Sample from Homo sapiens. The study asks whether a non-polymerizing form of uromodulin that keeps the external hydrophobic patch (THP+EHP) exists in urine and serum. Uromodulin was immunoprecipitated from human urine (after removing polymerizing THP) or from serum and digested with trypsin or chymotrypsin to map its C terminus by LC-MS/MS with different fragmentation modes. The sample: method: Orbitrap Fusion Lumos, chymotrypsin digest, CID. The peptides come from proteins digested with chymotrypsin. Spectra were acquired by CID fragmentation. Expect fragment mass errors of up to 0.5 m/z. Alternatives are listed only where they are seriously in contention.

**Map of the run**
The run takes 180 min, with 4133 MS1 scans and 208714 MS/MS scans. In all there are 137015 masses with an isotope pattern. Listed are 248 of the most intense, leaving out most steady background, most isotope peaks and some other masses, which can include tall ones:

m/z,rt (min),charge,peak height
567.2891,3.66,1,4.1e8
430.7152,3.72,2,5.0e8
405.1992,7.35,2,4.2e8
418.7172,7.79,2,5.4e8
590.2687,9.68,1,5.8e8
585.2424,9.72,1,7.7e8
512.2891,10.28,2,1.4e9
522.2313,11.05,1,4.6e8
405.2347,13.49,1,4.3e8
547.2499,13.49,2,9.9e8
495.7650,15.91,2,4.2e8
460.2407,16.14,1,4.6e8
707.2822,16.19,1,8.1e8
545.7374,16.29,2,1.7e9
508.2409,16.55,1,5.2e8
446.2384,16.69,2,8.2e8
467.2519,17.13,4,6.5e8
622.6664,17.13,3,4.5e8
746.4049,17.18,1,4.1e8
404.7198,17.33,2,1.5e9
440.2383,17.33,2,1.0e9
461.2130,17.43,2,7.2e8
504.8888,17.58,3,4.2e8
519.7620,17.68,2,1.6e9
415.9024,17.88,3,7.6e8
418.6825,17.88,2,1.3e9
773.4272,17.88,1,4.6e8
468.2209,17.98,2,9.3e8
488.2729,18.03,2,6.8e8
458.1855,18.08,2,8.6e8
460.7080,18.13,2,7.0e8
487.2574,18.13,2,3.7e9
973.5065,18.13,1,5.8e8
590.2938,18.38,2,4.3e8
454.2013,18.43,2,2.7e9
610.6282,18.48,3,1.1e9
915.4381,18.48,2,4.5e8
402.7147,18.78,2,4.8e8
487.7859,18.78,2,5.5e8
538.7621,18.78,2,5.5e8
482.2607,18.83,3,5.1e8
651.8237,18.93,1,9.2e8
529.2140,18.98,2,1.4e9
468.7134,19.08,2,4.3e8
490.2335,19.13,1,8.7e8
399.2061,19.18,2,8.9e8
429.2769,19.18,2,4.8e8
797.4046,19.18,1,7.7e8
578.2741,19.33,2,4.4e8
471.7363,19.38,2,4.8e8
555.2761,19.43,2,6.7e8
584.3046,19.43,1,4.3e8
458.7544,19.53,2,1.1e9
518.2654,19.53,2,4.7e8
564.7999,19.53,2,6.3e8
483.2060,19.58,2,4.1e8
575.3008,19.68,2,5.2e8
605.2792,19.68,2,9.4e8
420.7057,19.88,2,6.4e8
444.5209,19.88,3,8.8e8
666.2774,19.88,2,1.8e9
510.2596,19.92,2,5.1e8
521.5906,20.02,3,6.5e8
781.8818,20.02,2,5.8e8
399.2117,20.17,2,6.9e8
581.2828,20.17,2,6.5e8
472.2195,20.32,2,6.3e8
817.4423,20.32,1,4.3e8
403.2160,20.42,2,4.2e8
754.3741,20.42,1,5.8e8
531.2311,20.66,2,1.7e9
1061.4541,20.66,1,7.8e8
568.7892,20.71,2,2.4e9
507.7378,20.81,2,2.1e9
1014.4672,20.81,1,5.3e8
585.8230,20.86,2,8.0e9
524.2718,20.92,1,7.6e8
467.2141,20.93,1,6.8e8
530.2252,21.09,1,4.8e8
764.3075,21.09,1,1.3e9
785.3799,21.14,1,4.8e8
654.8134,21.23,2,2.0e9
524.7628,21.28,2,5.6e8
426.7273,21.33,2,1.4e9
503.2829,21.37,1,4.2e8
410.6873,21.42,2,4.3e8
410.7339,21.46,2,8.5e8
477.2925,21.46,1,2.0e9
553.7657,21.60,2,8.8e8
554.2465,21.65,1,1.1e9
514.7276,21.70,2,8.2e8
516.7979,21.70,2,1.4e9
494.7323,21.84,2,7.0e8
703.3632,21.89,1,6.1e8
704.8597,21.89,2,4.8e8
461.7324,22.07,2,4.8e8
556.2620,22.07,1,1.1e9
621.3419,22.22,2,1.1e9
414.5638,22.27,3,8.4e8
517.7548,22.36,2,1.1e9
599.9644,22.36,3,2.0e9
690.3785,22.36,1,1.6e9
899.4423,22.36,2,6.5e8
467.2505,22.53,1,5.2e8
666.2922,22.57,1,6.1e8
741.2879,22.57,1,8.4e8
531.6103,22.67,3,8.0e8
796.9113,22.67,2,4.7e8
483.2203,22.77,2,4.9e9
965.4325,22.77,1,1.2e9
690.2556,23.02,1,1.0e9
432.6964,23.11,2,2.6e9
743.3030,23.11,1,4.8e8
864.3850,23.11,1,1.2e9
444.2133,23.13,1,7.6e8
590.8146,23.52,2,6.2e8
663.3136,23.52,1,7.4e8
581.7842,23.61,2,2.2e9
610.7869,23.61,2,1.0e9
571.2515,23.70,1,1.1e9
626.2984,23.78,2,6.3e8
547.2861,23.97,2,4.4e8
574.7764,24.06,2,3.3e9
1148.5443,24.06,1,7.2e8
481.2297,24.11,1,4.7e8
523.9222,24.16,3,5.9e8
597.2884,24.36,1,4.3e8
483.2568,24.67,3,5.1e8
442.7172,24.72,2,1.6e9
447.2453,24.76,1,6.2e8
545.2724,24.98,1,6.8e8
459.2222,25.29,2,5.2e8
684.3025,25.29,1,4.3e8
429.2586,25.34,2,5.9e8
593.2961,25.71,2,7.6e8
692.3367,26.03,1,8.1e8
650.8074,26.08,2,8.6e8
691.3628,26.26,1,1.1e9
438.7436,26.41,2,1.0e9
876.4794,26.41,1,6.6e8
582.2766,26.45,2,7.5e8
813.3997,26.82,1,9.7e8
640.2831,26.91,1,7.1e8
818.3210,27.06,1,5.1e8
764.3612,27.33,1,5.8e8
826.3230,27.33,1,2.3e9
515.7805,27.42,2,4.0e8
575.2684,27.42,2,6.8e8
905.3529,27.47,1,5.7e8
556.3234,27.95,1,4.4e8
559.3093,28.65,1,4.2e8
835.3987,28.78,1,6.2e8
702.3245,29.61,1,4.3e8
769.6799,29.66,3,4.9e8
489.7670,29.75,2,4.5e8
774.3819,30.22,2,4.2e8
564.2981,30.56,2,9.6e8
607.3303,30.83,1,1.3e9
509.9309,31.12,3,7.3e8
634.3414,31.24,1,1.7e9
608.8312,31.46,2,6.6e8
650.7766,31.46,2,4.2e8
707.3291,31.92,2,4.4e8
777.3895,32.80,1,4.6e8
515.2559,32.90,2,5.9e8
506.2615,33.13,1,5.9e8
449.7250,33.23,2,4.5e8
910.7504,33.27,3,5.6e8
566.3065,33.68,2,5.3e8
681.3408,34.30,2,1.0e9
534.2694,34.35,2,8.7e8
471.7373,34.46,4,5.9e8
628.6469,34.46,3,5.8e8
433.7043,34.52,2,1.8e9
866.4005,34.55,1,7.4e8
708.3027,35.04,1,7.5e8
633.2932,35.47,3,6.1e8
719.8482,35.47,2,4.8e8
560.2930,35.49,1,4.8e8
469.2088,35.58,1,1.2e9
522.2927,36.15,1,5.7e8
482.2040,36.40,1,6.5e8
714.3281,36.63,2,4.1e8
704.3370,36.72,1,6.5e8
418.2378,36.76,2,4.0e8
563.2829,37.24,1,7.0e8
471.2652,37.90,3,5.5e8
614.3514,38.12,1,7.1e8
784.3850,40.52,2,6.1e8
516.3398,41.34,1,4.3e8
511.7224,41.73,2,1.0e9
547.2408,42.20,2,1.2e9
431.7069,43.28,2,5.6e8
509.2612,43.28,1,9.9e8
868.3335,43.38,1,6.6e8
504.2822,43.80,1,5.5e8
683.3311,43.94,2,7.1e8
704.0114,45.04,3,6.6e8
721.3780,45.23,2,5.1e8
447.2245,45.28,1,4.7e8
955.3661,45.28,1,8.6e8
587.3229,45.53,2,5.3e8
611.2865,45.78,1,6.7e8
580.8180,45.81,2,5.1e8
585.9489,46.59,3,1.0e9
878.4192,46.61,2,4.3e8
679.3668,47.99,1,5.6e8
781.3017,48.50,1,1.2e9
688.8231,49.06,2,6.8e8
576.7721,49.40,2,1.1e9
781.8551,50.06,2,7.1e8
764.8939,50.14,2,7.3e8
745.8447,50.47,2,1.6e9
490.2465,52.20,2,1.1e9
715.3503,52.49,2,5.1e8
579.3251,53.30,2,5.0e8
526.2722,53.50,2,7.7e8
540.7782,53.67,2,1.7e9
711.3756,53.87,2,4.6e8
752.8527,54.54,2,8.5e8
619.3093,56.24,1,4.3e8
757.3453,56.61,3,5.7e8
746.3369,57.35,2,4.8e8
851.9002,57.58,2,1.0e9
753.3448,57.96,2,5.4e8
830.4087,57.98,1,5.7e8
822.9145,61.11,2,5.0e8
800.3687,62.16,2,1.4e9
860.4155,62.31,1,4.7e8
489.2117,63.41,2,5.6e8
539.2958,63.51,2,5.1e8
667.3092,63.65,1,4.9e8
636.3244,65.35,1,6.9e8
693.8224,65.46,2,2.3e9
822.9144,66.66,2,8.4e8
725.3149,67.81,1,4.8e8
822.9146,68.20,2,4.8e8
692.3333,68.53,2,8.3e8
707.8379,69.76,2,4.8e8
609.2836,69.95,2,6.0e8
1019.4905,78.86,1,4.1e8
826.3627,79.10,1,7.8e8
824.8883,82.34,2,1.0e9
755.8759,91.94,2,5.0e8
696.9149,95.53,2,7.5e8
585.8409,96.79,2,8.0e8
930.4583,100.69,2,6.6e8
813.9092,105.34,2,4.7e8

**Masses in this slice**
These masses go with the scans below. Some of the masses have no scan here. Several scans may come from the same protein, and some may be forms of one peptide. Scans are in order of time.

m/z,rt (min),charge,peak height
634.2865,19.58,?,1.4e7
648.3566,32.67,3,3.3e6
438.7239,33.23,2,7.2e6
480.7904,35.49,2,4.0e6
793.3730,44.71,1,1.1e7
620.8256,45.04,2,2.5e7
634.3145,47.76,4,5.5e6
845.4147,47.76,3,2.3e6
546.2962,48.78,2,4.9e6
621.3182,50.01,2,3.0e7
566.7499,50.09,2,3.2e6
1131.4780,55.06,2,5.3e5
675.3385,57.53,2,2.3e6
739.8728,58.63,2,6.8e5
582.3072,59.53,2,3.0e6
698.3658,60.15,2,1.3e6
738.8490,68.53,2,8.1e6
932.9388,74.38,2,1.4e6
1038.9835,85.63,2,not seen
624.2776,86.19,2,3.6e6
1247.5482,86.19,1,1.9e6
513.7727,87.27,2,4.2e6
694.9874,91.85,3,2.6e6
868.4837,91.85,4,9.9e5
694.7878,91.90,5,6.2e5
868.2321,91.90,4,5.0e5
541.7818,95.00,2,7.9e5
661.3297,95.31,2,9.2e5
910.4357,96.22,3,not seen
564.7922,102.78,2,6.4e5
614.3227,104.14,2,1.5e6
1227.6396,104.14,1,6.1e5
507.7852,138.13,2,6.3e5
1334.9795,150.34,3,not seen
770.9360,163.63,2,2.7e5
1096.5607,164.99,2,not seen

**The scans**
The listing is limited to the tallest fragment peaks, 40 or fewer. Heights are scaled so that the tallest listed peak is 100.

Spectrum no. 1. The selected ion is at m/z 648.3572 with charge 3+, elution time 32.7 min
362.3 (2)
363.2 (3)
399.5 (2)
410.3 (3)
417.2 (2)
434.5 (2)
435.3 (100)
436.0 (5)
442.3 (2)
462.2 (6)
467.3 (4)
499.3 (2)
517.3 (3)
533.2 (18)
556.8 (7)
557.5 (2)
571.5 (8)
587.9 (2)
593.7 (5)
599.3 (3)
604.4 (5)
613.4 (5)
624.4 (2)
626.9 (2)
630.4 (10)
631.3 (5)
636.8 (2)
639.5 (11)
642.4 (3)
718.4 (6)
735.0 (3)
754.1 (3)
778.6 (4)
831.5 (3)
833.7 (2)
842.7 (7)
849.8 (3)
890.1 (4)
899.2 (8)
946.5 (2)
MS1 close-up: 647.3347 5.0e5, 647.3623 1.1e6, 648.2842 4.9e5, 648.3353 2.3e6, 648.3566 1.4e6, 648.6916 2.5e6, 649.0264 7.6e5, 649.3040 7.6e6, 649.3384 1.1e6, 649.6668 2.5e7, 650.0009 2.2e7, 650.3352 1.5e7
Leading candidate: AREGAKVIATDINESKLQ (99%)
Protein: Dehydrogenase/reductase SDR family member 6 (BDH2, Q9BUT1)
What each peak is: 718.4 y6, 831.5 y7, 946.5 y8, 499.3 b10 2+, 735.0 b14 2+, 842.7 b16 2+, 899.2 b17 2+, 467.3 b5-H2O

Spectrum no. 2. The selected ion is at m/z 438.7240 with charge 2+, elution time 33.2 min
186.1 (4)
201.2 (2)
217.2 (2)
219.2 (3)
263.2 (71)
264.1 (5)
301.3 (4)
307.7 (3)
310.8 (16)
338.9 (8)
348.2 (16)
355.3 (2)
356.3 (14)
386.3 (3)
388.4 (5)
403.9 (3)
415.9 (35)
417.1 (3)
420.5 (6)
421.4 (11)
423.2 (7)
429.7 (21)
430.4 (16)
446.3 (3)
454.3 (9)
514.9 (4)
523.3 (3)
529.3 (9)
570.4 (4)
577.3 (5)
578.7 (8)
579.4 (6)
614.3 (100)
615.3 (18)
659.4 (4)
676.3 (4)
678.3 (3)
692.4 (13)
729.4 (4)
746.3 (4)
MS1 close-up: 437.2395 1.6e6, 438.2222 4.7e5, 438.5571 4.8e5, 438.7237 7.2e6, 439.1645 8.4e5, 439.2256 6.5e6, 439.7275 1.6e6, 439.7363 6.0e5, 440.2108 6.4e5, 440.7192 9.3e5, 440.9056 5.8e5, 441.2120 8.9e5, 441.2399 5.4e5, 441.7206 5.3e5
Leading candidate: TPRVC(+57.02)PF (99%)
Protein: Beta-2-glycoprotein 1 (APOH, P02749)
What each peak is: 263.2 y2, 423.2 y3, 678.3 y5, 388.4 y6 2+, 355.3 b3, 454.3 b4, 614.3 b5, 356.3 b6 2+, 429.7 precursor-H2O 2+, 615.3 b5 M+1

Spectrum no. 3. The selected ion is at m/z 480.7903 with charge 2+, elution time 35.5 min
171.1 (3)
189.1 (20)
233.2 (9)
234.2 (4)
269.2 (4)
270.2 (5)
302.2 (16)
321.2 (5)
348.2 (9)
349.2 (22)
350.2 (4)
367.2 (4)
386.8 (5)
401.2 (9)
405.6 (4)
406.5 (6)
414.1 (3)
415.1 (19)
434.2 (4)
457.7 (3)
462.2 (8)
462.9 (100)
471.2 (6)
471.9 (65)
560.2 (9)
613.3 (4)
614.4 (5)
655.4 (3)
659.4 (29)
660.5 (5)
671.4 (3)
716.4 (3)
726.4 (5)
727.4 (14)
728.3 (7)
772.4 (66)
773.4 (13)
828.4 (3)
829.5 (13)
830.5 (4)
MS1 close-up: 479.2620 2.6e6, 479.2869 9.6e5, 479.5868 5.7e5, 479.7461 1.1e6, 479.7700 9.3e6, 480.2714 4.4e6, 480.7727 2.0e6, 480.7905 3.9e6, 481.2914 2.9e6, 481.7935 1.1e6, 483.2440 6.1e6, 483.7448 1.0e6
Leading candidate: STTKAAVIGL (99%)
Protein: Dehydrogenase/reductase SDR family member 6 (BDH2, Q9BUT1)
What each peak is: 302.2 y3, 671.4 y7, 772.4 y8, 560.2 b6, 659.4 b7, 829.5 b9, 415.1 b9 2+, 471.2 b5-H2O, 189.1 y2 or b2, 401.2 b4-NH3 or y4, 471.9 precursor-H2O 2+, 660.5 b7 M+1, 773.4 y8 M+1, 830.5 b9 M+1

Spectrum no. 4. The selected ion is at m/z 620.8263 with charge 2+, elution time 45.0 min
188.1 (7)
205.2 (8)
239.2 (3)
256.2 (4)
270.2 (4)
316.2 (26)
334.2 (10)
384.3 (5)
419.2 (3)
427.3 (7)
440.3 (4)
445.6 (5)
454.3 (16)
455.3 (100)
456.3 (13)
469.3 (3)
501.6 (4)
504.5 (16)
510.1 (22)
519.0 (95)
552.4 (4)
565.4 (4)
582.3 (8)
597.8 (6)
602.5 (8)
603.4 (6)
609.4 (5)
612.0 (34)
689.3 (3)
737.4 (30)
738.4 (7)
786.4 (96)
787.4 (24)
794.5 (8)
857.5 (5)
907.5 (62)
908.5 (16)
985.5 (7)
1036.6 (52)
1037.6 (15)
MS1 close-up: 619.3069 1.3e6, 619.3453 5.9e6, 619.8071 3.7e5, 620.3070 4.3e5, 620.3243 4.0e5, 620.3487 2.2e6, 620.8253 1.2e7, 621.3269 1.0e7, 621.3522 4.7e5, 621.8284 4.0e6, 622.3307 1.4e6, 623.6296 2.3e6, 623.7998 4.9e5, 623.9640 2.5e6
Leading candidate: VRQAPGQGLEW (99%)
Protein: Immunoglobulin heavy variable 1-69D (IGHV1-69D, A0A0B4J2H0) (or a close relative)
What each peak is: 205.2 y1, 334.2 y2, 689.3 y6, 786.4 y7, 857.5 y8, 985.5 y9, 256.2 b2, 384.3 b3, 455.3 b4, 552.4 b5, 609.4 b6, 737.4 b7, 794.5 b8, 907.5 b9, 454.3 b9 2+, 1036.6 b10, 519.0 b10 2+, 188.1 y1-NH3, 316.2 y2-H2O, 239.2 b2-NH3, 427.3 a4, 612.0 precursor-H2O 2+, 456.3 b4 M+1, 738.4 b7 M+1, 787.4 y7 M+1, 908.5 b9 M+1, 1037.6 b10 M+1

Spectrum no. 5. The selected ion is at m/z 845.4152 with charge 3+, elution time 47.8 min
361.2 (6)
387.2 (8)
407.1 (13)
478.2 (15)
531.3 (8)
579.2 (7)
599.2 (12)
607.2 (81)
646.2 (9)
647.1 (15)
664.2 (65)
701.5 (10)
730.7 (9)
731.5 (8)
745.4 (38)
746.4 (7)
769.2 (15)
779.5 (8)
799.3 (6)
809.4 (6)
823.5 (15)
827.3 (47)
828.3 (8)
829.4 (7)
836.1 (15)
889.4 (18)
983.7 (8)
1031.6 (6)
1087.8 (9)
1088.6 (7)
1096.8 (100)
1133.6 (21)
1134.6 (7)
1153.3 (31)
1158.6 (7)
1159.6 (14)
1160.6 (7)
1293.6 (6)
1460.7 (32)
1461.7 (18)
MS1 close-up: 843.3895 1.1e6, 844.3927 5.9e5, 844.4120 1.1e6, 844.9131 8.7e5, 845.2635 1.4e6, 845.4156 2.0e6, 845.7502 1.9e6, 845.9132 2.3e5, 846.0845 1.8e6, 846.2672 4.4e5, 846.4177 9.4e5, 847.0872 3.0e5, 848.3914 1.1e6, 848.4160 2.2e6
Leading candidate: TKLPEC(+57.02)REVKC(+57.02)PFPSRPDNGF (90%)
Protein: Beta-2-glycoprotein 1 (APOH, P02749)
What each peak is: 889.4 y8, 1133.6 y10, 1293.6 y11, 647.1 y11 2+, 983.7 y16 2+, 1096.8 y18 2+, 1153.3 y19 2+, 769.2 y19 3+, 701.5 b11 2+, 823.5 b13 2+, 531.3 y5-H2O, 1087.8 y18-H2O 2+ or y18-NH3 2+, 1134.6 y10 M+1

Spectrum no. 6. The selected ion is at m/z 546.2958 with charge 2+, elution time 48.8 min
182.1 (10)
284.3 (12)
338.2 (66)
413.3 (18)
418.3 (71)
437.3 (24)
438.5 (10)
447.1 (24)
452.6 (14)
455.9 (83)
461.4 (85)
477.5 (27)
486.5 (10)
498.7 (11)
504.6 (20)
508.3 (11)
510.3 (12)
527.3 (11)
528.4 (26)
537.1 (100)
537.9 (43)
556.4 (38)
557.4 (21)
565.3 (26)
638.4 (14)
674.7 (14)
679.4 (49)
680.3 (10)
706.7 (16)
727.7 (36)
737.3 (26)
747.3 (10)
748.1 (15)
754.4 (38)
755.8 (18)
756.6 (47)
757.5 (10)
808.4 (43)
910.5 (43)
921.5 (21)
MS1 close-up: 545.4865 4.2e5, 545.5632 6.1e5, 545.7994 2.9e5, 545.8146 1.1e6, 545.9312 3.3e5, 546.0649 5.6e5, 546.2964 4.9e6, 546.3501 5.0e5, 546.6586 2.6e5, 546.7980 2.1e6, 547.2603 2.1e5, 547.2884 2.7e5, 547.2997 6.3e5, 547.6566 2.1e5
Leading candidate: GILENGAVRY (99%)
Protein: Beta-2-glycoprotein 1 (APOH, P02749)
What each peak is: 182.1 y1, 338.2 y2, 437.3 y3, 508.3 y4, 565.3 y5, 679.4 y6, 808.4 y7, 921.5 y8, 461.4 y8 2+, 284.3 b3, 413.3 b4, 527.3 b5, 754.4 b8, 910.5 b9, 455.9 b9 2+, 510.3 b5-NH3, 638.4 b7-NH3, 537.1 precursor-H2O 2+, 680.3 y6 M+1

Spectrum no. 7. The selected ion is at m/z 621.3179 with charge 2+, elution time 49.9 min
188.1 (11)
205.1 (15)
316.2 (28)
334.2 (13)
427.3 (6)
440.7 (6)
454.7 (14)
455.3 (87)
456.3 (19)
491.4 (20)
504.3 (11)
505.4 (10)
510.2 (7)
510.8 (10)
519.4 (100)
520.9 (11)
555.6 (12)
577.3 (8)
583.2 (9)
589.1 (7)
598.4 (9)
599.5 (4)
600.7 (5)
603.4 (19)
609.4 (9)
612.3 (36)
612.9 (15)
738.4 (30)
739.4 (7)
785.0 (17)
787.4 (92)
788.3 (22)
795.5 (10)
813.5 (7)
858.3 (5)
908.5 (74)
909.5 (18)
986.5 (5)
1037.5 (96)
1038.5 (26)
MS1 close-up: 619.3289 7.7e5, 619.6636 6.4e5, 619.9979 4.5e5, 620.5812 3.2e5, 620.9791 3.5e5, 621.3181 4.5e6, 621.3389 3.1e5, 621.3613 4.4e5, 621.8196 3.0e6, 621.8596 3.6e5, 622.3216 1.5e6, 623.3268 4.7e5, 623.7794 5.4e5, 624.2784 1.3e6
Relative to scan 4, the neutral mass is about 0.98 Da heavier. The peaks in common include scan 4's b4, b6, b10 2+, y1 and y2.
Leading candidate: VRQAPGQ(+0.98)GLEW (98%)
Protein: Immunoglobulin heavy variable 1-69D (IGHV1-69D, A0A0B4J2H0) (or a close relative)
What each peak is: 205.1 y1, 334.2 y2, 504.3 y4, 787.4 y7, 858.3 y8, 986.5 y9, 455.3 b4, 609.4 b6, 738.4 b7, 795.5 b8, 908.5 b9, 1037.5 b10, 519.4 b10 2+, 188.1 y1-NH3, 316.2 y2-H2O, 427.3 a4, 612.3 precursor-H2O 2+, 456.3 b4 M+1, 739.4 b7 M+1, 788.3 y7 M+1, 909.5 b9 M+1, 1038.5 b10 M+1

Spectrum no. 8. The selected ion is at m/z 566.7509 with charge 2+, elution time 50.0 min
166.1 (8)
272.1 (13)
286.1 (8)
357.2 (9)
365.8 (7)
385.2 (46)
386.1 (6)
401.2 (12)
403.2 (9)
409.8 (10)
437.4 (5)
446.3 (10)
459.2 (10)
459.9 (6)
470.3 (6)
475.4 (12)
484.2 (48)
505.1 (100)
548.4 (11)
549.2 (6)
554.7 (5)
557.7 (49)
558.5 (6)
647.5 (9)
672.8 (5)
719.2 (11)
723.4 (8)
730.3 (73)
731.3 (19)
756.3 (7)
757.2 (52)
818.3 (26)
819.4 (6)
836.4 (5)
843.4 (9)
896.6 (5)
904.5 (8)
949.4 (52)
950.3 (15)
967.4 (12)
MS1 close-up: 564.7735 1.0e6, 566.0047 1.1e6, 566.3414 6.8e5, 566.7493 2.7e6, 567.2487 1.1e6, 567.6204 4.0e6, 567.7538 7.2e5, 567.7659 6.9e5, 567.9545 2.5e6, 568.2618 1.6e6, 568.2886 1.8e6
Leading candidate: EC(+57.02)LPQHAMF (95%)
Protein: Beta-2-glycoprotein 1 (APOH, P02749)
What each peak is: 166.1 y1, 505.1 y4, 730.3 y6, 365.8 y6 2+, 843.4 y7, 403.2 b3, 836.4 b7, 967.4 b8, 484.2 b8 2+, 272.1 b2-H2O, 385.2 b3-H2O, 818.3 b7-H2O, 949.4 b8-H2O, 557.7 precursor-H2O 2+, 731.3 y6 M+1

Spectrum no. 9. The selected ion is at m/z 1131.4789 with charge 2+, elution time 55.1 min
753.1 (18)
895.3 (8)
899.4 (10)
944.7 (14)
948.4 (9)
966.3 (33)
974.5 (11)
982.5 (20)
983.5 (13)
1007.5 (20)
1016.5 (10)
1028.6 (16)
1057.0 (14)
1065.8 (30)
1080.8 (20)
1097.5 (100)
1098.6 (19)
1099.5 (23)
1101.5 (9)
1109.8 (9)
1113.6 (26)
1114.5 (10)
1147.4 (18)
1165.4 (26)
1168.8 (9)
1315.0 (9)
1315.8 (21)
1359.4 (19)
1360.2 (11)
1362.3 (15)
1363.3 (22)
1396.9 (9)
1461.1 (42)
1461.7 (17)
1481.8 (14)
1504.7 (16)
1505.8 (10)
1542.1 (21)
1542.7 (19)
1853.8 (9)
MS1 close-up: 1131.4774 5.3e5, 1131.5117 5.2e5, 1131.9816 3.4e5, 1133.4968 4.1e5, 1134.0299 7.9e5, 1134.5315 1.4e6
Leading candidate: M(+15.99)TC(+57.02)PDC(+57.02)PSSIPTDSSNHQVL (90%)
Protein: Fetuin-B (FETUB, Q9UGM5)
What each peak is: 899.4 y8, 1097.5 y10, 1481.8 y14, 1853.8 y17, 1165.4 b10, 1363.3 b12, 1016.5 b18 2+, 982.5 y9-H2O, 1147.4 b10-H2O, 753.1 a6, 1007.5 y18 2+ or b18-H2O 2+, 983.5 y9-H2O M+1, 1098.6 y10 M+1

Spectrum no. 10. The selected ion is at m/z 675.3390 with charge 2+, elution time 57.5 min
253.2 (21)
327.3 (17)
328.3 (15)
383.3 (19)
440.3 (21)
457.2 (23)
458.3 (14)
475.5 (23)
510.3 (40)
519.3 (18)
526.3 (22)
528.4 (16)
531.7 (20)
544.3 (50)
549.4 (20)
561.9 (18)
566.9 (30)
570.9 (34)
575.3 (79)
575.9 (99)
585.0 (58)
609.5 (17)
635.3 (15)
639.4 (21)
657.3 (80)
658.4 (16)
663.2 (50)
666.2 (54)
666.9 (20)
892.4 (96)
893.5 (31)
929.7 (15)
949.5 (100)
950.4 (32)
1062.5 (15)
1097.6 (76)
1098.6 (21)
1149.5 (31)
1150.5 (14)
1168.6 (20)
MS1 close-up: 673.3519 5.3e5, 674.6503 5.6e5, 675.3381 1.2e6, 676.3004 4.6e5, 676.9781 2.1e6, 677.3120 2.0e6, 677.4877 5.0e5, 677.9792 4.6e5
Leading candidate: SISLGPGDRDVAY (99%)
Protein: SLAM family member 8 (SLAMF8, Q9P0V8)
What each peak is: 253.2 y2, 892.4 y8, 949.5 y9, 475.5 y9 2+, 1062.5 y10, 1149.5 y11, 575.3 y11 2+, 458.3 b5, 1097.6 b11, 549.4 b11 2+, 1168.6 b12, 585.0 b12 2+, 383.3 b4-H2O, 440.3 b5-H2O, 666.2 precursor-H2O 2+, 893.5 y8 M+1, 950.4 y9 M+1, 1098.6 b11 M+1, 1150.5 y11 M+1

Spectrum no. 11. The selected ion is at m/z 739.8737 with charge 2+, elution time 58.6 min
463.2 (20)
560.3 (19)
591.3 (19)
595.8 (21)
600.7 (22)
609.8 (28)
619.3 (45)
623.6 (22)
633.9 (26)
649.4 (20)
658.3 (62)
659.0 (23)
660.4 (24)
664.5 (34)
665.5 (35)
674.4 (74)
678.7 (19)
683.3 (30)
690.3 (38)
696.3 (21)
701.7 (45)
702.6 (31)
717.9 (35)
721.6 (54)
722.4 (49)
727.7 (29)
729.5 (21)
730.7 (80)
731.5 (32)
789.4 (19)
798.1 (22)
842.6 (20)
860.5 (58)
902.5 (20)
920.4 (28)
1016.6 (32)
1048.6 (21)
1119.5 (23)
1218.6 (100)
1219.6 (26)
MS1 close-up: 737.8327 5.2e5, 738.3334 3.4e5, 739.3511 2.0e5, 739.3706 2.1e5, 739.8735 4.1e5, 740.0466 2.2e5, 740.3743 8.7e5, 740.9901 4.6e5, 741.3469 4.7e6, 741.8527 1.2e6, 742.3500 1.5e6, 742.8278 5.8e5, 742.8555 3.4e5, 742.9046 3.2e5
Leading candidate: YPSDGVATEKAVEL (99%)
Protein: Transketolase (TKT, P29401)
What each peak is: 789.4 y7, 860.5 y8, 1016.6 y10, 1218.6 y12, 658.3 y13 2+, 463.2 b4, 619.3 b6, 690.3 b7, 920.4 b9, 1048.6 b10, 1119.5 b11, 560.3 b11 2+, 674.4 b13 2+, 649.4 y13-H2O 2+, 591.3 a6, 609.8 y12 2+ or b12 2+, 730.7 precursor-H2O 2+, 1219.6 y12 M+1

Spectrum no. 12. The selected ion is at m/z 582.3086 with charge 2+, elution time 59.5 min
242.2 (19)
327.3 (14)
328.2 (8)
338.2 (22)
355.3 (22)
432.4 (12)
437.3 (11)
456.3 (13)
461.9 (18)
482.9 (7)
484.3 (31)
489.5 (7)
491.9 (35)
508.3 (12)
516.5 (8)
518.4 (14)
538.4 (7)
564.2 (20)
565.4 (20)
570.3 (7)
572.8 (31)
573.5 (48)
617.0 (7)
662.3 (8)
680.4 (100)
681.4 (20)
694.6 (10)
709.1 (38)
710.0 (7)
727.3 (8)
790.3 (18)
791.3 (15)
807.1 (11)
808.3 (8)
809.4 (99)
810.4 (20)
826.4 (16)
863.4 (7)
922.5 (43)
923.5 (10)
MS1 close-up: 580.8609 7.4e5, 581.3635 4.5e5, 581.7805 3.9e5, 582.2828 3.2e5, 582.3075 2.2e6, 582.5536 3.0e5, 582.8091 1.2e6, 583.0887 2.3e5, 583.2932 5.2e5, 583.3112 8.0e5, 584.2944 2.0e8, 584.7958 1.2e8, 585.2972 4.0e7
Against scan 6, the neutral mass is about 72.03 Da heavier. Shared peaks include scan 6's y2, y3, y4 and y5. Shifted by that mass, divided by the ion's charge: scan 6's b8 to 826.4 (b9 here), b9 2+ to 491.9 (b10 2+ here).
Leading candidate: AGILEN(+0.98)GAVRY (99%)
Protein: Beta-2-glycoprotein 1 (APOH, P02749)
What each peak is: 338.2 y2, 437.3 y3, 508.3 y4, 565.4 y5, 680.4 y6, 809.4 y7, 922.5 y8, 461.9 y8 2+, 518.4 y9 2+, 242.2 b3, 355.3 b4, 484.3 b5, 727.3 b8, 826.4 b9, 491.9 b10 2+, 662.3 y6-H2O, 327.3 a4, 456.3 a5, 573.5 precursor-H2O 2+, 681.4 y6 M+1, 810.4 y7 M+1, 923.5 y8 M+1

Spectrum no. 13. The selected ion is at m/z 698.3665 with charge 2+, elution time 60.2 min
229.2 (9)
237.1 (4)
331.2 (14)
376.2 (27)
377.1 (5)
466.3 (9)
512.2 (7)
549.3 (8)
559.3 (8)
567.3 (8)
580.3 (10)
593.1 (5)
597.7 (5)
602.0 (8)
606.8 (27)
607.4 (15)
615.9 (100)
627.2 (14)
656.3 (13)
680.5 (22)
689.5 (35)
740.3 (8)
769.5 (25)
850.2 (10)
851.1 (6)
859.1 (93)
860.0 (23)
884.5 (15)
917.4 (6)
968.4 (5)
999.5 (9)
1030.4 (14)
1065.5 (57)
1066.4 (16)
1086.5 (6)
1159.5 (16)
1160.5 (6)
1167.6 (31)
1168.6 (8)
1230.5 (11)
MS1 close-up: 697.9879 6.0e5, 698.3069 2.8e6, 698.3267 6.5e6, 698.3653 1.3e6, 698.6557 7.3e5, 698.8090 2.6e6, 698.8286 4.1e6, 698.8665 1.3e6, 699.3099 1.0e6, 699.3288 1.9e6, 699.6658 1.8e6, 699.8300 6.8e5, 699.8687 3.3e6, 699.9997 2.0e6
Leading candidate: DINRLGQSDPAPL (50%); LGLIDDLQHC(+57.02)LV (5%)
The fragments do not clearly separate these candidates.
Protein: Transketolase (TKT, P29401), if the peptide is right
What each peak is for the leading candidate: 512.2 y5, 1167.6 y11, 884.5 b8, 999.5 b9, 769.5 a7, 229.2 y2 or b2, 689.5 precursor-H2O 2+, 1168.6 y11 M+1

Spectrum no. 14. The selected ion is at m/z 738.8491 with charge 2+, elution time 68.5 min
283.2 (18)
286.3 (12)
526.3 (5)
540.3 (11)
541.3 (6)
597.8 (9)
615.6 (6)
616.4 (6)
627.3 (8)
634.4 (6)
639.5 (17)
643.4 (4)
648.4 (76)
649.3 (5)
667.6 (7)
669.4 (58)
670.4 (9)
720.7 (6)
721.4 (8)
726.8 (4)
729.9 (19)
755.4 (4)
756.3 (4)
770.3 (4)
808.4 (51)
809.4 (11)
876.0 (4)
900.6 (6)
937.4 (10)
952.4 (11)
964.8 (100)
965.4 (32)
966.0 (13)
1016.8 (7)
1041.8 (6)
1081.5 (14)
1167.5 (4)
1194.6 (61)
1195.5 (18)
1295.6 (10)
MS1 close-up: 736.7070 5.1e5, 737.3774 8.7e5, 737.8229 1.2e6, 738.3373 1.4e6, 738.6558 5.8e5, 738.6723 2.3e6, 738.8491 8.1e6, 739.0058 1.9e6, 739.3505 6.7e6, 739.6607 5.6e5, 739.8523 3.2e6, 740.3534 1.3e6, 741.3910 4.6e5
Leading candidate: KTFYEPGEEITY (99%)
Protein: Beta-2-glycoprotein 1 (APOH, P02749)
What each peak is: 283.2 y2, 808.4 y7, 937.4 y8, 540.3 b4, 669.4 b5, 952.4 b8, 1081.5 b9, 1194.6 b10, 597.8 b10 2+, 1295.6 b11, 648.4 b11 2+, 729.9 precursor-H2O 2+, 670.4 b5 M+1, 809.4 y7 M+1, 1195.5 b10 M+1

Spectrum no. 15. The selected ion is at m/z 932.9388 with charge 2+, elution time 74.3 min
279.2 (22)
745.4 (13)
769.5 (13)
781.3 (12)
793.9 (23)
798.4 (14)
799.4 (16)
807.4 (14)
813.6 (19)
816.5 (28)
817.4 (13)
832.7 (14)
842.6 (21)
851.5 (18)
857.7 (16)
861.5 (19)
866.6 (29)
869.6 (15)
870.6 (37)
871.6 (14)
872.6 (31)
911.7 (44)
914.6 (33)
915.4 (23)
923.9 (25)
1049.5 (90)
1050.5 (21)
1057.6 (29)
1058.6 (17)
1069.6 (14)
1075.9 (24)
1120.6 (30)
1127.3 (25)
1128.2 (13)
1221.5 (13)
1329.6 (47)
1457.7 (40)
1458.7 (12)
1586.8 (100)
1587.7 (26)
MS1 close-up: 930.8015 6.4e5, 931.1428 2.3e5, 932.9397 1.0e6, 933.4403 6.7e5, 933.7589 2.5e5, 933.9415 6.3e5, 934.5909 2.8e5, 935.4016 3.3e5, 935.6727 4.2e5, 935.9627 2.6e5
Leading candidate: VTDANDEAPRFIQEPY (99%)
Protein: Cadherin-related family member 1 (CDHR1, Q96JP9)
What each peak is: 279.2 y2, 1049.5 y8, 1120.6 y9, 745.4 b7, 816.5 b8, 1069.6 b10, 1329.6 b12, 1457.7 b13, 1586.8 b14, 793.9 b14 2+, 842.6 b15 2+, 798.4 b8-H2O, 799.4 b8-NH3, 923.9 precursor-H2O 2+, 817.4 b8 M+1, 1050.5 y8 M+1, 1458.7 b13 M+1, 1587.7 b14 M+1

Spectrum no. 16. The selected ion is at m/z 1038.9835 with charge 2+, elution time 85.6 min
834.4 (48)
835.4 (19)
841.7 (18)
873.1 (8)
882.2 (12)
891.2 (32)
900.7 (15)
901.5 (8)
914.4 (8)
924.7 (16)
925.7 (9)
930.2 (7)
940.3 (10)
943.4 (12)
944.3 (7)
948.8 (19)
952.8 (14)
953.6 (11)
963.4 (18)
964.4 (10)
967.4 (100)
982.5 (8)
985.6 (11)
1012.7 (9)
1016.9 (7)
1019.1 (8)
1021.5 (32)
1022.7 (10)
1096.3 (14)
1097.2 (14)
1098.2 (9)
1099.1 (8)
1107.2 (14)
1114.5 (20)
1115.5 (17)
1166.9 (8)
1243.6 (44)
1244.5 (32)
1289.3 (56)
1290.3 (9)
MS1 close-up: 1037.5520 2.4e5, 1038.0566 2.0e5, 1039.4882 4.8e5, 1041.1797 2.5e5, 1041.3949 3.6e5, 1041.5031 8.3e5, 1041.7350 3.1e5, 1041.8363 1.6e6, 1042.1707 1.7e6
Leading candidate: KIEAIDEDAEEPNNLVDY (90%)
Protein: Cadherin-related family member 1 (CDHR1, Q96JP9)
What each peak is: 834.4 y7, 963.4 y8, 914.4 b8, 985.6 b9, 1114.5 b10, 1243.6 b11, 891.2 b16 2+, 835.4 y7 M+1, 964.4 y8 M+1, 1115.5 b10 M+1, 1244.5 b11 M+1

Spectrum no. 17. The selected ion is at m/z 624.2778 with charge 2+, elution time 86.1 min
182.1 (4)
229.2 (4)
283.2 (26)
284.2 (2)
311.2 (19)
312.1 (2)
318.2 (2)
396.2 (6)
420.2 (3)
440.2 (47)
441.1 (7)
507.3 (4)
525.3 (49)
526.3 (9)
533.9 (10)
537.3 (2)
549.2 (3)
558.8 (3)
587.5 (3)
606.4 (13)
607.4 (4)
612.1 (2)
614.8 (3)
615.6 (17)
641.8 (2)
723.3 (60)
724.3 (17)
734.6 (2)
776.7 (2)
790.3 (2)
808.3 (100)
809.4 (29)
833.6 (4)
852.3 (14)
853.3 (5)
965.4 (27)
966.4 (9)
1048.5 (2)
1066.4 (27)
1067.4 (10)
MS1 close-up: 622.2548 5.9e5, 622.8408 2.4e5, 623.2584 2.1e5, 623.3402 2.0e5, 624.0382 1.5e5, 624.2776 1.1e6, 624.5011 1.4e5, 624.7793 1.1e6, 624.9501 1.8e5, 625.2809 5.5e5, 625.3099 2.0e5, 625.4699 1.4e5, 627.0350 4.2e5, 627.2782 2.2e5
Relative to scan 14, this peptide measures about 229.14 Da lighter. Shared peaks include that scan's y7. Moved by the same mass: that scan's b4 to 311.2 (b2 here), b5 to 440.2 (b3 here), b8 to 723.3 (b6 here), b9 to 852.3 (b7 here), b10 to 965.4 (b8 here).
Leading candidate: FYEPGEEITY (99%)
Protein: Beta-2-glycoprotein 1 (APOH, P02749)
What each peak is: 182.1 y1, 396.2 y3, 525.3 y4, 808.3 y7, 311.2 b2, 440.2 b3, 537.3 b4, 723.3 b6, 852.3 b7, 965.4 b8, 1066.4 b9, 507.3 y4-H2O, 790.3 y7-H2O, 1048.5 b9-H2O, 283.2 a2 or y2, 615.6 precursor-H2O 2+, 441.1 b3 M+1, 526.3 y4 M+1, 724.3 b6 M+1, 809.4 y7 M+1, 853.3 b7 M+1, 966.4 b8 M+1, 1067.4 b9 M+1

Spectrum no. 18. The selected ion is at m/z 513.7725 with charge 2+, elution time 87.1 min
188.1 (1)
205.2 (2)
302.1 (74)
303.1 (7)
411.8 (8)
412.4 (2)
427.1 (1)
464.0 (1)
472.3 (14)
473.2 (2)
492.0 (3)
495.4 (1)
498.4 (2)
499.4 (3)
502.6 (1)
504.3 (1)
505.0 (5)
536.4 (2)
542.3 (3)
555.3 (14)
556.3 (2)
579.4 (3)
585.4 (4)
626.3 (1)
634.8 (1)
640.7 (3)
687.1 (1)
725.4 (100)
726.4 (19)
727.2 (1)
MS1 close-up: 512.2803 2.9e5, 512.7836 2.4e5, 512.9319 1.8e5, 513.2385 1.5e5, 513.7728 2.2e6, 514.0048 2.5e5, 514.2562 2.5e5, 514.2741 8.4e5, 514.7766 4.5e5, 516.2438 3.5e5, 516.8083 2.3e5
Leading candidate: DSRIPGVPW (90%)
Protein: Trefoil factor 3 (TFF3, Q07654)
What each peak is: 302.1 y2, 555.3 y5, 472.3 b4, 626.3 b6, 725.4 b7, 411.8 b8 2+, 505.0 precursor-H2O 2+, 473.2 b4 M+1, 556.3 y5 M+1, 726.4 b7 M+1

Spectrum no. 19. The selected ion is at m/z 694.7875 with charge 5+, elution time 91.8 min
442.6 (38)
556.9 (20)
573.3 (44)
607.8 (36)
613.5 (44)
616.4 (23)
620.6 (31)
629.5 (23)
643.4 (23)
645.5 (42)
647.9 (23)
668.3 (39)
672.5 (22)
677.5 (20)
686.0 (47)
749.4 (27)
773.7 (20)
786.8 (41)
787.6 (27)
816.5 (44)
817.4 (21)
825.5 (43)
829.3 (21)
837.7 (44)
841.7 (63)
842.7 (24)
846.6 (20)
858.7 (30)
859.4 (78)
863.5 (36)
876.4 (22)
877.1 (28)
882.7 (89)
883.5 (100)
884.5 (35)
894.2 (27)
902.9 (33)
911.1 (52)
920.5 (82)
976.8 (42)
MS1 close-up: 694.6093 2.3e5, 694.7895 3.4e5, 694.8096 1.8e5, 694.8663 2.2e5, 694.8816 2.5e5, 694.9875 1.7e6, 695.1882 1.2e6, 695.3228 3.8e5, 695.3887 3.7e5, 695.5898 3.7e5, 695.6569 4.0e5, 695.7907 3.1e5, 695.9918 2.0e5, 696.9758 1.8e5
Leading candidate: AREGAKVIATDINESKLQELEKYPGIQTRVL (90%)
Protein: Dehydrogenase/reductase SDR family member 6 (BDH2, Q9BUT1)
What each peak is: 616.4 y5, 883.5 y8, 773.7 y13 2+, 837.7 y14 2+, 894.2 y15 2+, 668.3 y17 3+, 749.4 y19 3+, 882.7 y23 3+, 920.5 y24 3+, 556.9 b11 2+, 863.5 b23 3+, 613.5 b6 or b12 2+, 825.5 b8 or y21 3+, 884.5 y8 M+1

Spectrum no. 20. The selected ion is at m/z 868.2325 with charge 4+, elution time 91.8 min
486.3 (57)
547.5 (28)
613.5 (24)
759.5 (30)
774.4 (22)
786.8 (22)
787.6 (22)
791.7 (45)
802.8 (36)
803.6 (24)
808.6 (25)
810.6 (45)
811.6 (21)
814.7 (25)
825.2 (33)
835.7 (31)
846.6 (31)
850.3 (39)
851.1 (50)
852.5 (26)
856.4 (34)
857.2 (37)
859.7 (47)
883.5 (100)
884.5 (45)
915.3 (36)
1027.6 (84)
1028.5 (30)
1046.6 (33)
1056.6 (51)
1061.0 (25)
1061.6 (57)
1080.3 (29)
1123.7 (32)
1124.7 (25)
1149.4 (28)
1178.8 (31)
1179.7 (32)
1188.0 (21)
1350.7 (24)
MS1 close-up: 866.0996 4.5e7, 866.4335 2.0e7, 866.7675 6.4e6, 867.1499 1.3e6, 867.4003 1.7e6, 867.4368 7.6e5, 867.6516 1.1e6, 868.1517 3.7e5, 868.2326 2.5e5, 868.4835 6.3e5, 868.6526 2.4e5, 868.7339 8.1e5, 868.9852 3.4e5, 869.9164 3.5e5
Leading candidate: AREGAKVIATDINESKLQELEKYPGIQTRVL (90%)
Protein: Dehydrogenase/reductase SDR family member 6 (BDH2, Q9BUT1)
What each peak is: 883.5 y8, 1046.6 y9, 1179.7 y20 2+, 1027.6 b19 2+, 613.5 b12 2+ or b6, 786.8 y20 3+ or y7, 825.2 y21 3+ or b8, 884.5 y8 M+1

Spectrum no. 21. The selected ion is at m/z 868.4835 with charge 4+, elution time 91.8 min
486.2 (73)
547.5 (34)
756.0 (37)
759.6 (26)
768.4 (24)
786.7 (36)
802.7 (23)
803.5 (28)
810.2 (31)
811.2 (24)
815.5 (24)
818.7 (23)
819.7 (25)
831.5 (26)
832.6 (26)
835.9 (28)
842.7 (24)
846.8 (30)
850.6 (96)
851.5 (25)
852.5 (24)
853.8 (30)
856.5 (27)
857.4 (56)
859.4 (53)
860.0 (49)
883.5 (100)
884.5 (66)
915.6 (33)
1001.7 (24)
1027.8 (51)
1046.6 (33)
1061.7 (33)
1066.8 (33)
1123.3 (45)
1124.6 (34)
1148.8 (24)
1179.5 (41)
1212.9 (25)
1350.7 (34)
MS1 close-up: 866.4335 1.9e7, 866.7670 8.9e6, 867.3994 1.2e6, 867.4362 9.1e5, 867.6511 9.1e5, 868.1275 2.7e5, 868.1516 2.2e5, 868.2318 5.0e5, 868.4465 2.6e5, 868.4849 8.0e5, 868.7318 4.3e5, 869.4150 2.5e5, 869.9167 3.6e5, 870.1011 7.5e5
Leading candidate: AREGAKVIATDINESKLQELEKYPGIQTRVL via the M+1 peak (90%)
Protein: Dehydrogenase/reductase SDR family member 6 (BDH2, Q9BUT1)
What each peak is: 786.7 y7, 883.5 y8, 1046.6 y9, 1001.7 y17 2+, 1123.3 y19 2+, 1179.5 y20 2+, 842.7 b16 2+, 1027.8 b19 2+, 1148.8 b21 2+, 1212.9 b22 2+, 768.4 y7-H2O, 884.5 y8 M+1

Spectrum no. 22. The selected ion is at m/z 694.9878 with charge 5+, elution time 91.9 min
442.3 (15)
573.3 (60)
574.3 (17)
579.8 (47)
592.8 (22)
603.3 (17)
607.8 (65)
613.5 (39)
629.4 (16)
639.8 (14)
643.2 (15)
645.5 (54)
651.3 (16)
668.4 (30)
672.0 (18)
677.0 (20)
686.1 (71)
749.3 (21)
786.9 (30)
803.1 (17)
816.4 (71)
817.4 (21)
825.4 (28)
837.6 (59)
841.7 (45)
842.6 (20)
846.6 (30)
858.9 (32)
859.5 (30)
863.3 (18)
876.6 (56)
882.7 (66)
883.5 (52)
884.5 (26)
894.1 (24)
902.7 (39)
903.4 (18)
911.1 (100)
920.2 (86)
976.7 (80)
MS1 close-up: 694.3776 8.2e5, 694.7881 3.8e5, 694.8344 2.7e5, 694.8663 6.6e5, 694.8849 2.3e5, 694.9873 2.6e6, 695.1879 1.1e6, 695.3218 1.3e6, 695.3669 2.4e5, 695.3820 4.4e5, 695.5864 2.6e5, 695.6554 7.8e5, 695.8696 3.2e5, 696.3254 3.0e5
Leading candidate: AREGAKVIATDINESKLQELEKYPGIQTRVL via the M+1 peak (90%)
Protein: Dehydrogenase/reductase SDR family member 6 (BDH2, Q9BUT1)
What each peak is: 837.6 y14 2+, 894.1 y15 2+, 668.4 y17 3+, 749.3 y19 3+, 858.9 y22 3+, 882.7 y23 3+, 920.2 y24 3+, 863.3 b23 3+, 613.5 b6 or b12 2+, 825.4 b8 or y21 3+

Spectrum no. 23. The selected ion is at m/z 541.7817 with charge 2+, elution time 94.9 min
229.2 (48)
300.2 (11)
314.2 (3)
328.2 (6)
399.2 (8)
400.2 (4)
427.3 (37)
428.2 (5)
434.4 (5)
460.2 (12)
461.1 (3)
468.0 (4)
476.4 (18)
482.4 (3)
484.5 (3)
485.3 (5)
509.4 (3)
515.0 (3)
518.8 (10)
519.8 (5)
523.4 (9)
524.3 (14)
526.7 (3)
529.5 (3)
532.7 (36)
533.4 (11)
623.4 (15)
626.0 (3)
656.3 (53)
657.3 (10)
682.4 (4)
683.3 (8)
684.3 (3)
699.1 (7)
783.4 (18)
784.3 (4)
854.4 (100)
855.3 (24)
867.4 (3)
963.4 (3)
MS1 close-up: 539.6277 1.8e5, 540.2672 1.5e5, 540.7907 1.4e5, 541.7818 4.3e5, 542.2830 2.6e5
Leading candidate: SPELPVC(+57.02)API (99%)
Protein: Beta-2-glycoprotein 1 (APOH, P02749)
What each peak is: 229.2 y2, 300.2 y3, 460.2 y4, 656.3 y6, 314.2 b3, 427.3 b4, 524.3 b5, 623.4 b6, 783.4 b7, 854.4 b8, 399.2 a4, 532.7 precursor-H2O 2+, 428.2 b4 M+1, 461.1 y4 M+1, 657.3 y6 M+1, 784.3 b7 M+1, 855.3 b8 M+1

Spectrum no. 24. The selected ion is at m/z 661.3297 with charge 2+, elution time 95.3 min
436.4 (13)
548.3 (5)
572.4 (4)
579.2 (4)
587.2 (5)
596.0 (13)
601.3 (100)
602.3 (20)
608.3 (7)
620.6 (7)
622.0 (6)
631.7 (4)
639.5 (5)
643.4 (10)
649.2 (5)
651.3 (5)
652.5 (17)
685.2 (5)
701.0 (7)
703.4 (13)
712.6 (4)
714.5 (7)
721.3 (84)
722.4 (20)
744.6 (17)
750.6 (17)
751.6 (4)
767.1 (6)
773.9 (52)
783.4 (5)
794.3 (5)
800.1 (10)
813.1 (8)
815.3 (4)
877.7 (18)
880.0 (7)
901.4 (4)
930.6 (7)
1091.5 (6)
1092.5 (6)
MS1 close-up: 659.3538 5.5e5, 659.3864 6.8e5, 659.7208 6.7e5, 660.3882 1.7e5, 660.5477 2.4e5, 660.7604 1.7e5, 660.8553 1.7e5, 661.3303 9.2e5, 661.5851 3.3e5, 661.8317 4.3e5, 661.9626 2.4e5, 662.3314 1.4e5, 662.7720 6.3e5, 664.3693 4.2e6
Leading candidate: VYEDTLPGSEVL (90%)
Protein: Cadherin-related family member 1 (CDHR1, Q96JP9)
What each peak is: 601.3 y6, 714.5 y7, 930.6 y9, 608.3 b5, 721.3 b6, 1091.5 b10, 703.4 b6-H2O, 652.5 precursor-H2O 2+, 602.3 y6 M+1, 722.4 b6 M+1

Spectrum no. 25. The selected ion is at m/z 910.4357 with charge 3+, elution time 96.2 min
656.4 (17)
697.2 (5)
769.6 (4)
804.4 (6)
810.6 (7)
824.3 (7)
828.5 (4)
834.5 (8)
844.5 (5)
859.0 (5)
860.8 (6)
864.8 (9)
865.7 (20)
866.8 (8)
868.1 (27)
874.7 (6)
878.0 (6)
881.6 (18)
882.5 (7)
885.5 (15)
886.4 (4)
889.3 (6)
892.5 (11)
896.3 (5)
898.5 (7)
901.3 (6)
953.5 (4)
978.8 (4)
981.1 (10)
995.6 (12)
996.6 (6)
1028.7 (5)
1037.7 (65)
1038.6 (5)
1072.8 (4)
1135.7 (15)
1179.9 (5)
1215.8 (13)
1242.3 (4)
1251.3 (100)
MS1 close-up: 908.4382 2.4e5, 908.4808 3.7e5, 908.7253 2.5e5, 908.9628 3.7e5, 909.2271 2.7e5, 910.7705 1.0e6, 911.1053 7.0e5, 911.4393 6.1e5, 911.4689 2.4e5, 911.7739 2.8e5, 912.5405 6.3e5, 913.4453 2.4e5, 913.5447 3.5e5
Leading candidate: LNGADSAKC(+57.02)TEEGKWSPELPVC(+57.02)API (90%)
Protein: Beta-2-glycoprotein 1 (APOH, P02749)
What each peak is: 656.4 y6, 769.6 y7, 898.5 y8, 995.6 y9, 824.3 b15 2+, 868.1 b16 2+, 981.1 b18 2+, 1037.7 b19 2+, 1135.7 b21 2+, 1215.8 b22 2+, 1251.3 b23 2+, 834.5 b23 3+, 996.6 y9 M+1

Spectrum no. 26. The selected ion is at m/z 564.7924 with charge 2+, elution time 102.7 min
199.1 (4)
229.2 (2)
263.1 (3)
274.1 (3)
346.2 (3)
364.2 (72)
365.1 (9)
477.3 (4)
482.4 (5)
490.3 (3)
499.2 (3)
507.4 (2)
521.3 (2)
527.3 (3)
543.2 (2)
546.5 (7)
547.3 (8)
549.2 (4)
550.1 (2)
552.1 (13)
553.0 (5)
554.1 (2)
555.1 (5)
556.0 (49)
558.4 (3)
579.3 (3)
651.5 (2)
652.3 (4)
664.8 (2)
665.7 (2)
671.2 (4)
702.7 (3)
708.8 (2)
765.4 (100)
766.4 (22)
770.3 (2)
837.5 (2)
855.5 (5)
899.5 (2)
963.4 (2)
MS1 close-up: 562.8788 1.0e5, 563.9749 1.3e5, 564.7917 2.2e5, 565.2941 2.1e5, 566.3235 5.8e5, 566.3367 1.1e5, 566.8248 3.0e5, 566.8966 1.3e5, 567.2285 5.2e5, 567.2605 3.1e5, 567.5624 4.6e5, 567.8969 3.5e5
Leading candidate: IC(+57.02)PPPSIPTF (90%)
Protein: Beta-2-glycoprotein 1 (APOH, P02749)
What each peak is: 364.2 y3, 477.3 y4, 855.5 y8, 274.1 b2, 652.3 b6, 765.4 b7, 963.4 b9, 346.2 y3-H2O, 837.5 y8-H2O, 547.3 b5-H2O, 556.0 precursor-H2O 2+, 365.1 y3 M+1, 766.4 b7 M+1

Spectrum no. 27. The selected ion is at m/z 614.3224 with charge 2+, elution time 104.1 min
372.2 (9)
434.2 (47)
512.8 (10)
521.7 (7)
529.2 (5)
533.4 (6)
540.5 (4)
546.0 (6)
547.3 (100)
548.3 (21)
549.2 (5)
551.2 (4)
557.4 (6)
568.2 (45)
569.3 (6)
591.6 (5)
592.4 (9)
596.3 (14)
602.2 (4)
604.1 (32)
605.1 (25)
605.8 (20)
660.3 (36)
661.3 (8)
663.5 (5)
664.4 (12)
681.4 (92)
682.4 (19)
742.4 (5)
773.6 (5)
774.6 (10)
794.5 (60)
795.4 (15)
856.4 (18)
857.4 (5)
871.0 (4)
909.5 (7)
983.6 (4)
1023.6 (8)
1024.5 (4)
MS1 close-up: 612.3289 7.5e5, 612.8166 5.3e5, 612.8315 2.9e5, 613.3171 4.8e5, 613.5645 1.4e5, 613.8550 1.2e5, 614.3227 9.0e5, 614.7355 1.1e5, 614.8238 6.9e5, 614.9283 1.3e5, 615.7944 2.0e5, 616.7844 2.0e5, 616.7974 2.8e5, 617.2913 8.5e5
Leading candidate: VTGNPVIIDGGW (99%)
Protein: Dehydrogenase/reductase SDR family member 6 (BDH2, Q9BUT1)
What each peak is: 434.2 y4, 547.3 y5, 660.3 y6, 856.4 y8, 372.2 b4, 568.2 b6, 681.4 b7, 794.5 b8, 909.5 b9, 1023.6 b11, 529.2 y5-H2O, 551.2 b6-NH3, 663.5 b7-H2O, 664.4 b7-NH3, 548.3 y5 M+1, 569.3 b6 M+1, 661.3 y6 M+1, 682.4 b7 M+1, 795.4 b8 M+1, 857.4 y8 M+1, 1024.5 b11 M+1

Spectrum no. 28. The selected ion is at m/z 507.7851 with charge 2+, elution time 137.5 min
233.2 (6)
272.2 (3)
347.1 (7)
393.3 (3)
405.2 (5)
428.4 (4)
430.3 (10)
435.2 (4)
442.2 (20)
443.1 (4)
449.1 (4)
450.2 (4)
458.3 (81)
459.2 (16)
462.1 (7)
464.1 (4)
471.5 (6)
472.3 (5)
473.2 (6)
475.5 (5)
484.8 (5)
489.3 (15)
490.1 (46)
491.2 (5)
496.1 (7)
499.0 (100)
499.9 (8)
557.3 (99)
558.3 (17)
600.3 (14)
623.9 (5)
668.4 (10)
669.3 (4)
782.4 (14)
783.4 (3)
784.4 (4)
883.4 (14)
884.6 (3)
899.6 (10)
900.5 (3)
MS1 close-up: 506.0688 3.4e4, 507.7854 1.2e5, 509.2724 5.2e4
Leading candidate: TGLWPINTL (95%)
Protein: Beta-2-glycoprotein 1 (APOH, P02749)
What each peak is: 233.2 y2, 347.1 y3, 557.3 y5, 272.2 b3, 458.3 b4, 668.4 b6, 782.4 b7, 883.4 b8, 442.2 y4-H2O, 430.3 a4, 499.0 precursor-H2O 2+, 443.1 y4-H2O M+1, 459.2 b4 M+1, 558.3 y5 M+1, 669.3 b6 M+1, 783.4 b7 M+1, 884.6 b8 M+1

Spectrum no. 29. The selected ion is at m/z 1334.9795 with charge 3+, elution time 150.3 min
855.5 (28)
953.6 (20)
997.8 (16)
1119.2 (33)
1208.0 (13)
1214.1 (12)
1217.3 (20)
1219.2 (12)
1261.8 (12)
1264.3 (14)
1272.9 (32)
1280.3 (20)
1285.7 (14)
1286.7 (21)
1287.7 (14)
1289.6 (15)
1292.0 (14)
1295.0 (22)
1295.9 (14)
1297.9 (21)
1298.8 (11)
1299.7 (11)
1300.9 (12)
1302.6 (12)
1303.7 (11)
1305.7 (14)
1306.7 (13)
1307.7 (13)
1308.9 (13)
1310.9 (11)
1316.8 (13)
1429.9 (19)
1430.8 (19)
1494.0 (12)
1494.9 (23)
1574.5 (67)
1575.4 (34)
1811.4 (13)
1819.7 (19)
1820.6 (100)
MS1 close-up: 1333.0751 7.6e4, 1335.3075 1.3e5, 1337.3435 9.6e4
Leading candidate: YLNGADSAKC(+57.02)TEEGKWSPELPVC(+57.02)APIIC(+57.02)PPPSIPTF via the M+1 peak (55%)
Protein: Beta-2-glycoprotein 1 (APOH, P02749), if the peptide is right
What each peak is: 855.5 y8, 1119.2 b20 2+, 1217.3 b22 2+, 1494.0 b27 2+, 1574.5 b28 2+, 1819.7 b33 2+

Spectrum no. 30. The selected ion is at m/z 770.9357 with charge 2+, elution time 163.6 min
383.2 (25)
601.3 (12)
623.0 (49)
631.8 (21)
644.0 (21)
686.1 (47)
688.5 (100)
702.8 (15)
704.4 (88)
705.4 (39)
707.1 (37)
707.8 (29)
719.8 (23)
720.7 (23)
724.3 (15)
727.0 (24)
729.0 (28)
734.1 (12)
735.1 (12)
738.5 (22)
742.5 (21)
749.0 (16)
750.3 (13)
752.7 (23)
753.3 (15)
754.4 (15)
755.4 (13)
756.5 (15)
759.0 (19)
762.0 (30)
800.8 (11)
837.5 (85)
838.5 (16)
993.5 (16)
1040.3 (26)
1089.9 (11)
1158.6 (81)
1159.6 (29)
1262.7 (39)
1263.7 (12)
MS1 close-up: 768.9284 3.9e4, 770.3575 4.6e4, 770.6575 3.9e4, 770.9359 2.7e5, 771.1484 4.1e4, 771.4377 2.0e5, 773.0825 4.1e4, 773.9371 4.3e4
Leading candidate: VALVPEDIPAGSIIF (90%)
Protein: Cadherin-related family member 1 (CDHR1, Q96JP9)
What each peak is: 704.4 y7, 1158.6 y11, 383.2 b4, 724.3 b7, 837.5 b8, 1262.7 b13, 762.0 precursor-H2O 2+, 705.4 y7 M+1, 838.5 b8 M+1, 1159.6 y11 M+1, 1263.7 b13 M+1

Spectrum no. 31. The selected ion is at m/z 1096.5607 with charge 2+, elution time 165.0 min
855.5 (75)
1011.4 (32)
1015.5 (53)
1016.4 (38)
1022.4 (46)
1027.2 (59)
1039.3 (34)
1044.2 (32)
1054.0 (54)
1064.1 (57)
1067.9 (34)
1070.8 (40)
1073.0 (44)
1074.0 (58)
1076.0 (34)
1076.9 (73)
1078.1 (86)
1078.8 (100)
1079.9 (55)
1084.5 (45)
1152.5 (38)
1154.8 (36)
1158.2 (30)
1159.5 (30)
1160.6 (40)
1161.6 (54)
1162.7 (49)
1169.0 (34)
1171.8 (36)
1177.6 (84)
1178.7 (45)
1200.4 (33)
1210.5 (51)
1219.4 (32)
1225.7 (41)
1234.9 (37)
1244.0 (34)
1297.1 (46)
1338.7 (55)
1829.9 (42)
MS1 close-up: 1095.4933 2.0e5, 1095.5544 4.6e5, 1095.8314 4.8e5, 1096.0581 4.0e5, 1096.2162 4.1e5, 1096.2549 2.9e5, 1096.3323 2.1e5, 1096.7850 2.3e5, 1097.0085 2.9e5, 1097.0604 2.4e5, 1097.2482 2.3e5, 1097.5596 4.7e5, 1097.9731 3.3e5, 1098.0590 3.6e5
Leading candidate: SPELPVC(+57.02)APIIC(+57.02)PPPSIPTF (60%)
Protein: Beta-2-glycoprotein 1 (APOH, P02749), if the peptide is right
What each peak is: 855.5 y8, 1015.5 y9, 1338.7 y12, 1177.6 b11, 1159.5 b11-H2O, 1016.4 y9 M+1, 1178.7 b11 M+1

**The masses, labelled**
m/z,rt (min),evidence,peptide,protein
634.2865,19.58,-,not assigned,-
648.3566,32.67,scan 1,AREGAKVIATDINESKLQ,BDH2
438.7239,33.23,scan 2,TPRVC(+57.02)PF,APOH
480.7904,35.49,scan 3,STTKAAVIGL,BDH2
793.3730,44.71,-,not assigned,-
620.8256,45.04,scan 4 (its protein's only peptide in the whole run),VRQAPGQGLEW,IGHV1-69D (or a close relative) (rests on one peptide)
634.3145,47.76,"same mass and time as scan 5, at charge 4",TKLPEC(+57.02)REVKC(+57.02)PFPSRPDNGF,APOH
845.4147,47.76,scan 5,TKLPEC(+57.02)REVKC(+57.02)PFPSRPDNGF,APOH
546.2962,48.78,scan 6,GILENGAVRY,APOH
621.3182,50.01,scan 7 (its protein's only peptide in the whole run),VRQAPGQ(+0.98)GLEW,IGHV1-69D (or a close relative) (rests on one peptide)
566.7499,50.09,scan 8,EC(+57.02)LPQHAMF,APOH
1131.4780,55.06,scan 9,M(+15.99)TC(+57.02)PDC(+57.02)PSSIPTDSSNHQVL,FETUB
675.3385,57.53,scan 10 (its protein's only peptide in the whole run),SISLGPGDRDVAY,SLAMF8 (rests on one peptide)
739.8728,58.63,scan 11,YPSDGVATEKAVEL,TKT
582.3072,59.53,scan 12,AGILEN(+0.98)GAVRY,APOH
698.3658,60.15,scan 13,DINRLGQSDPAPL (only a guess),"TKT, if the peptide is right"
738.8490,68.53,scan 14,KTFYEPGEEITY,APOH
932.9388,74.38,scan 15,VTDANDEAPRFIQEPY,CDHR1
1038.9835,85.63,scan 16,KIEAIDEDAEEPNNLVDY,CDHR1
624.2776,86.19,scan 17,FYEPGEEITY,APOH
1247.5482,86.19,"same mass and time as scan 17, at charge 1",FYEPGEEITY,APOH
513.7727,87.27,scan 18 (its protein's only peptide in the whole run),DSRIPGVPW,TFF3 (rests on one peptide)
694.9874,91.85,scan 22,AREGAKVIATDINESKLQELEKYPGIQTRVL via the M+1 peak,BDH2
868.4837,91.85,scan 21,AREGAKVIATDINESKLQELEKYPGIQTRVL via the M+1 peak,BDH2
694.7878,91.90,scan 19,AREGAKVIATDINESKLQELEKYPGIQTRVL,BDH2
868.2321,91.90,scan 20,AREGAKVIATDINESKLQELEKYPGIQTRVL,BDH2
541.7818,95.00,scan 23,SPELPVC(+57.02)API,APOH
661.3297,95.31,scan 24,VYEDTLPGSEVL,CDHR1
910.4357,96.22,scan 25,LNGADSAKC(+57.02)TEEGKWSPELPVC(+57.02)API,APOH
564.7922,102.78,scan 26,IC(+57.02)PPPSIPTF,APOH
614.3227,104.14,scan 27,VTGNPVIIDGGW,BDH2
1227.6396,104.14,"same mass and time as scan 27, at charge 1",VTGNPVIIDGGW,BDH2
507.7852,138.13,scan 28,TGLWPINTL,APOH
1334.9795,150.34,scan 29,YLNGADSAKC(+57.02)TEEGKWSPELPVC(+57.02)APIIC(+57.02)PPPSIPTF via the M+1 peak (uncertain),"APOH, if the peptide is right"
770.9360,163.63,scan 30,VALVPEDIPAGSIIF,CDHR1
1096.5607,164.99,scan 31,SPELPVC(+57.02)APIIC(+57.02)PPPSIPTF (uncertain),"APOH, if the peptide is right"

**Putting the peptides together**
- Scans 1, 3, 19, 20, 21, 22 and 27: 4 peptides of Dehydrogenase/reductase SDR family member 6 (BDH2, Q9BUT1). These scans cover residues 27-57, 148-157 and 232-243 of its 245 residues.
- Scans 2, 5, 6, 8, 12, 14, 17, 23, 25, 26 and 28: 11 peptides of Beta-2-glycoprotein 1 (APOH, P02749). These scans cover residues 38-49, 69-77, 80-97, 116-150, 173-181 and 195-215 of its 345 residues. Scans 29 and 31 may belong here too.
- Scans 15, 16, 24 and 30: 4 peptides of Cadherin-related family member 1 (CDHR1, Q96JP9). These scans cover residues 125-155, 255-266 and 592-609 of its 859 residues.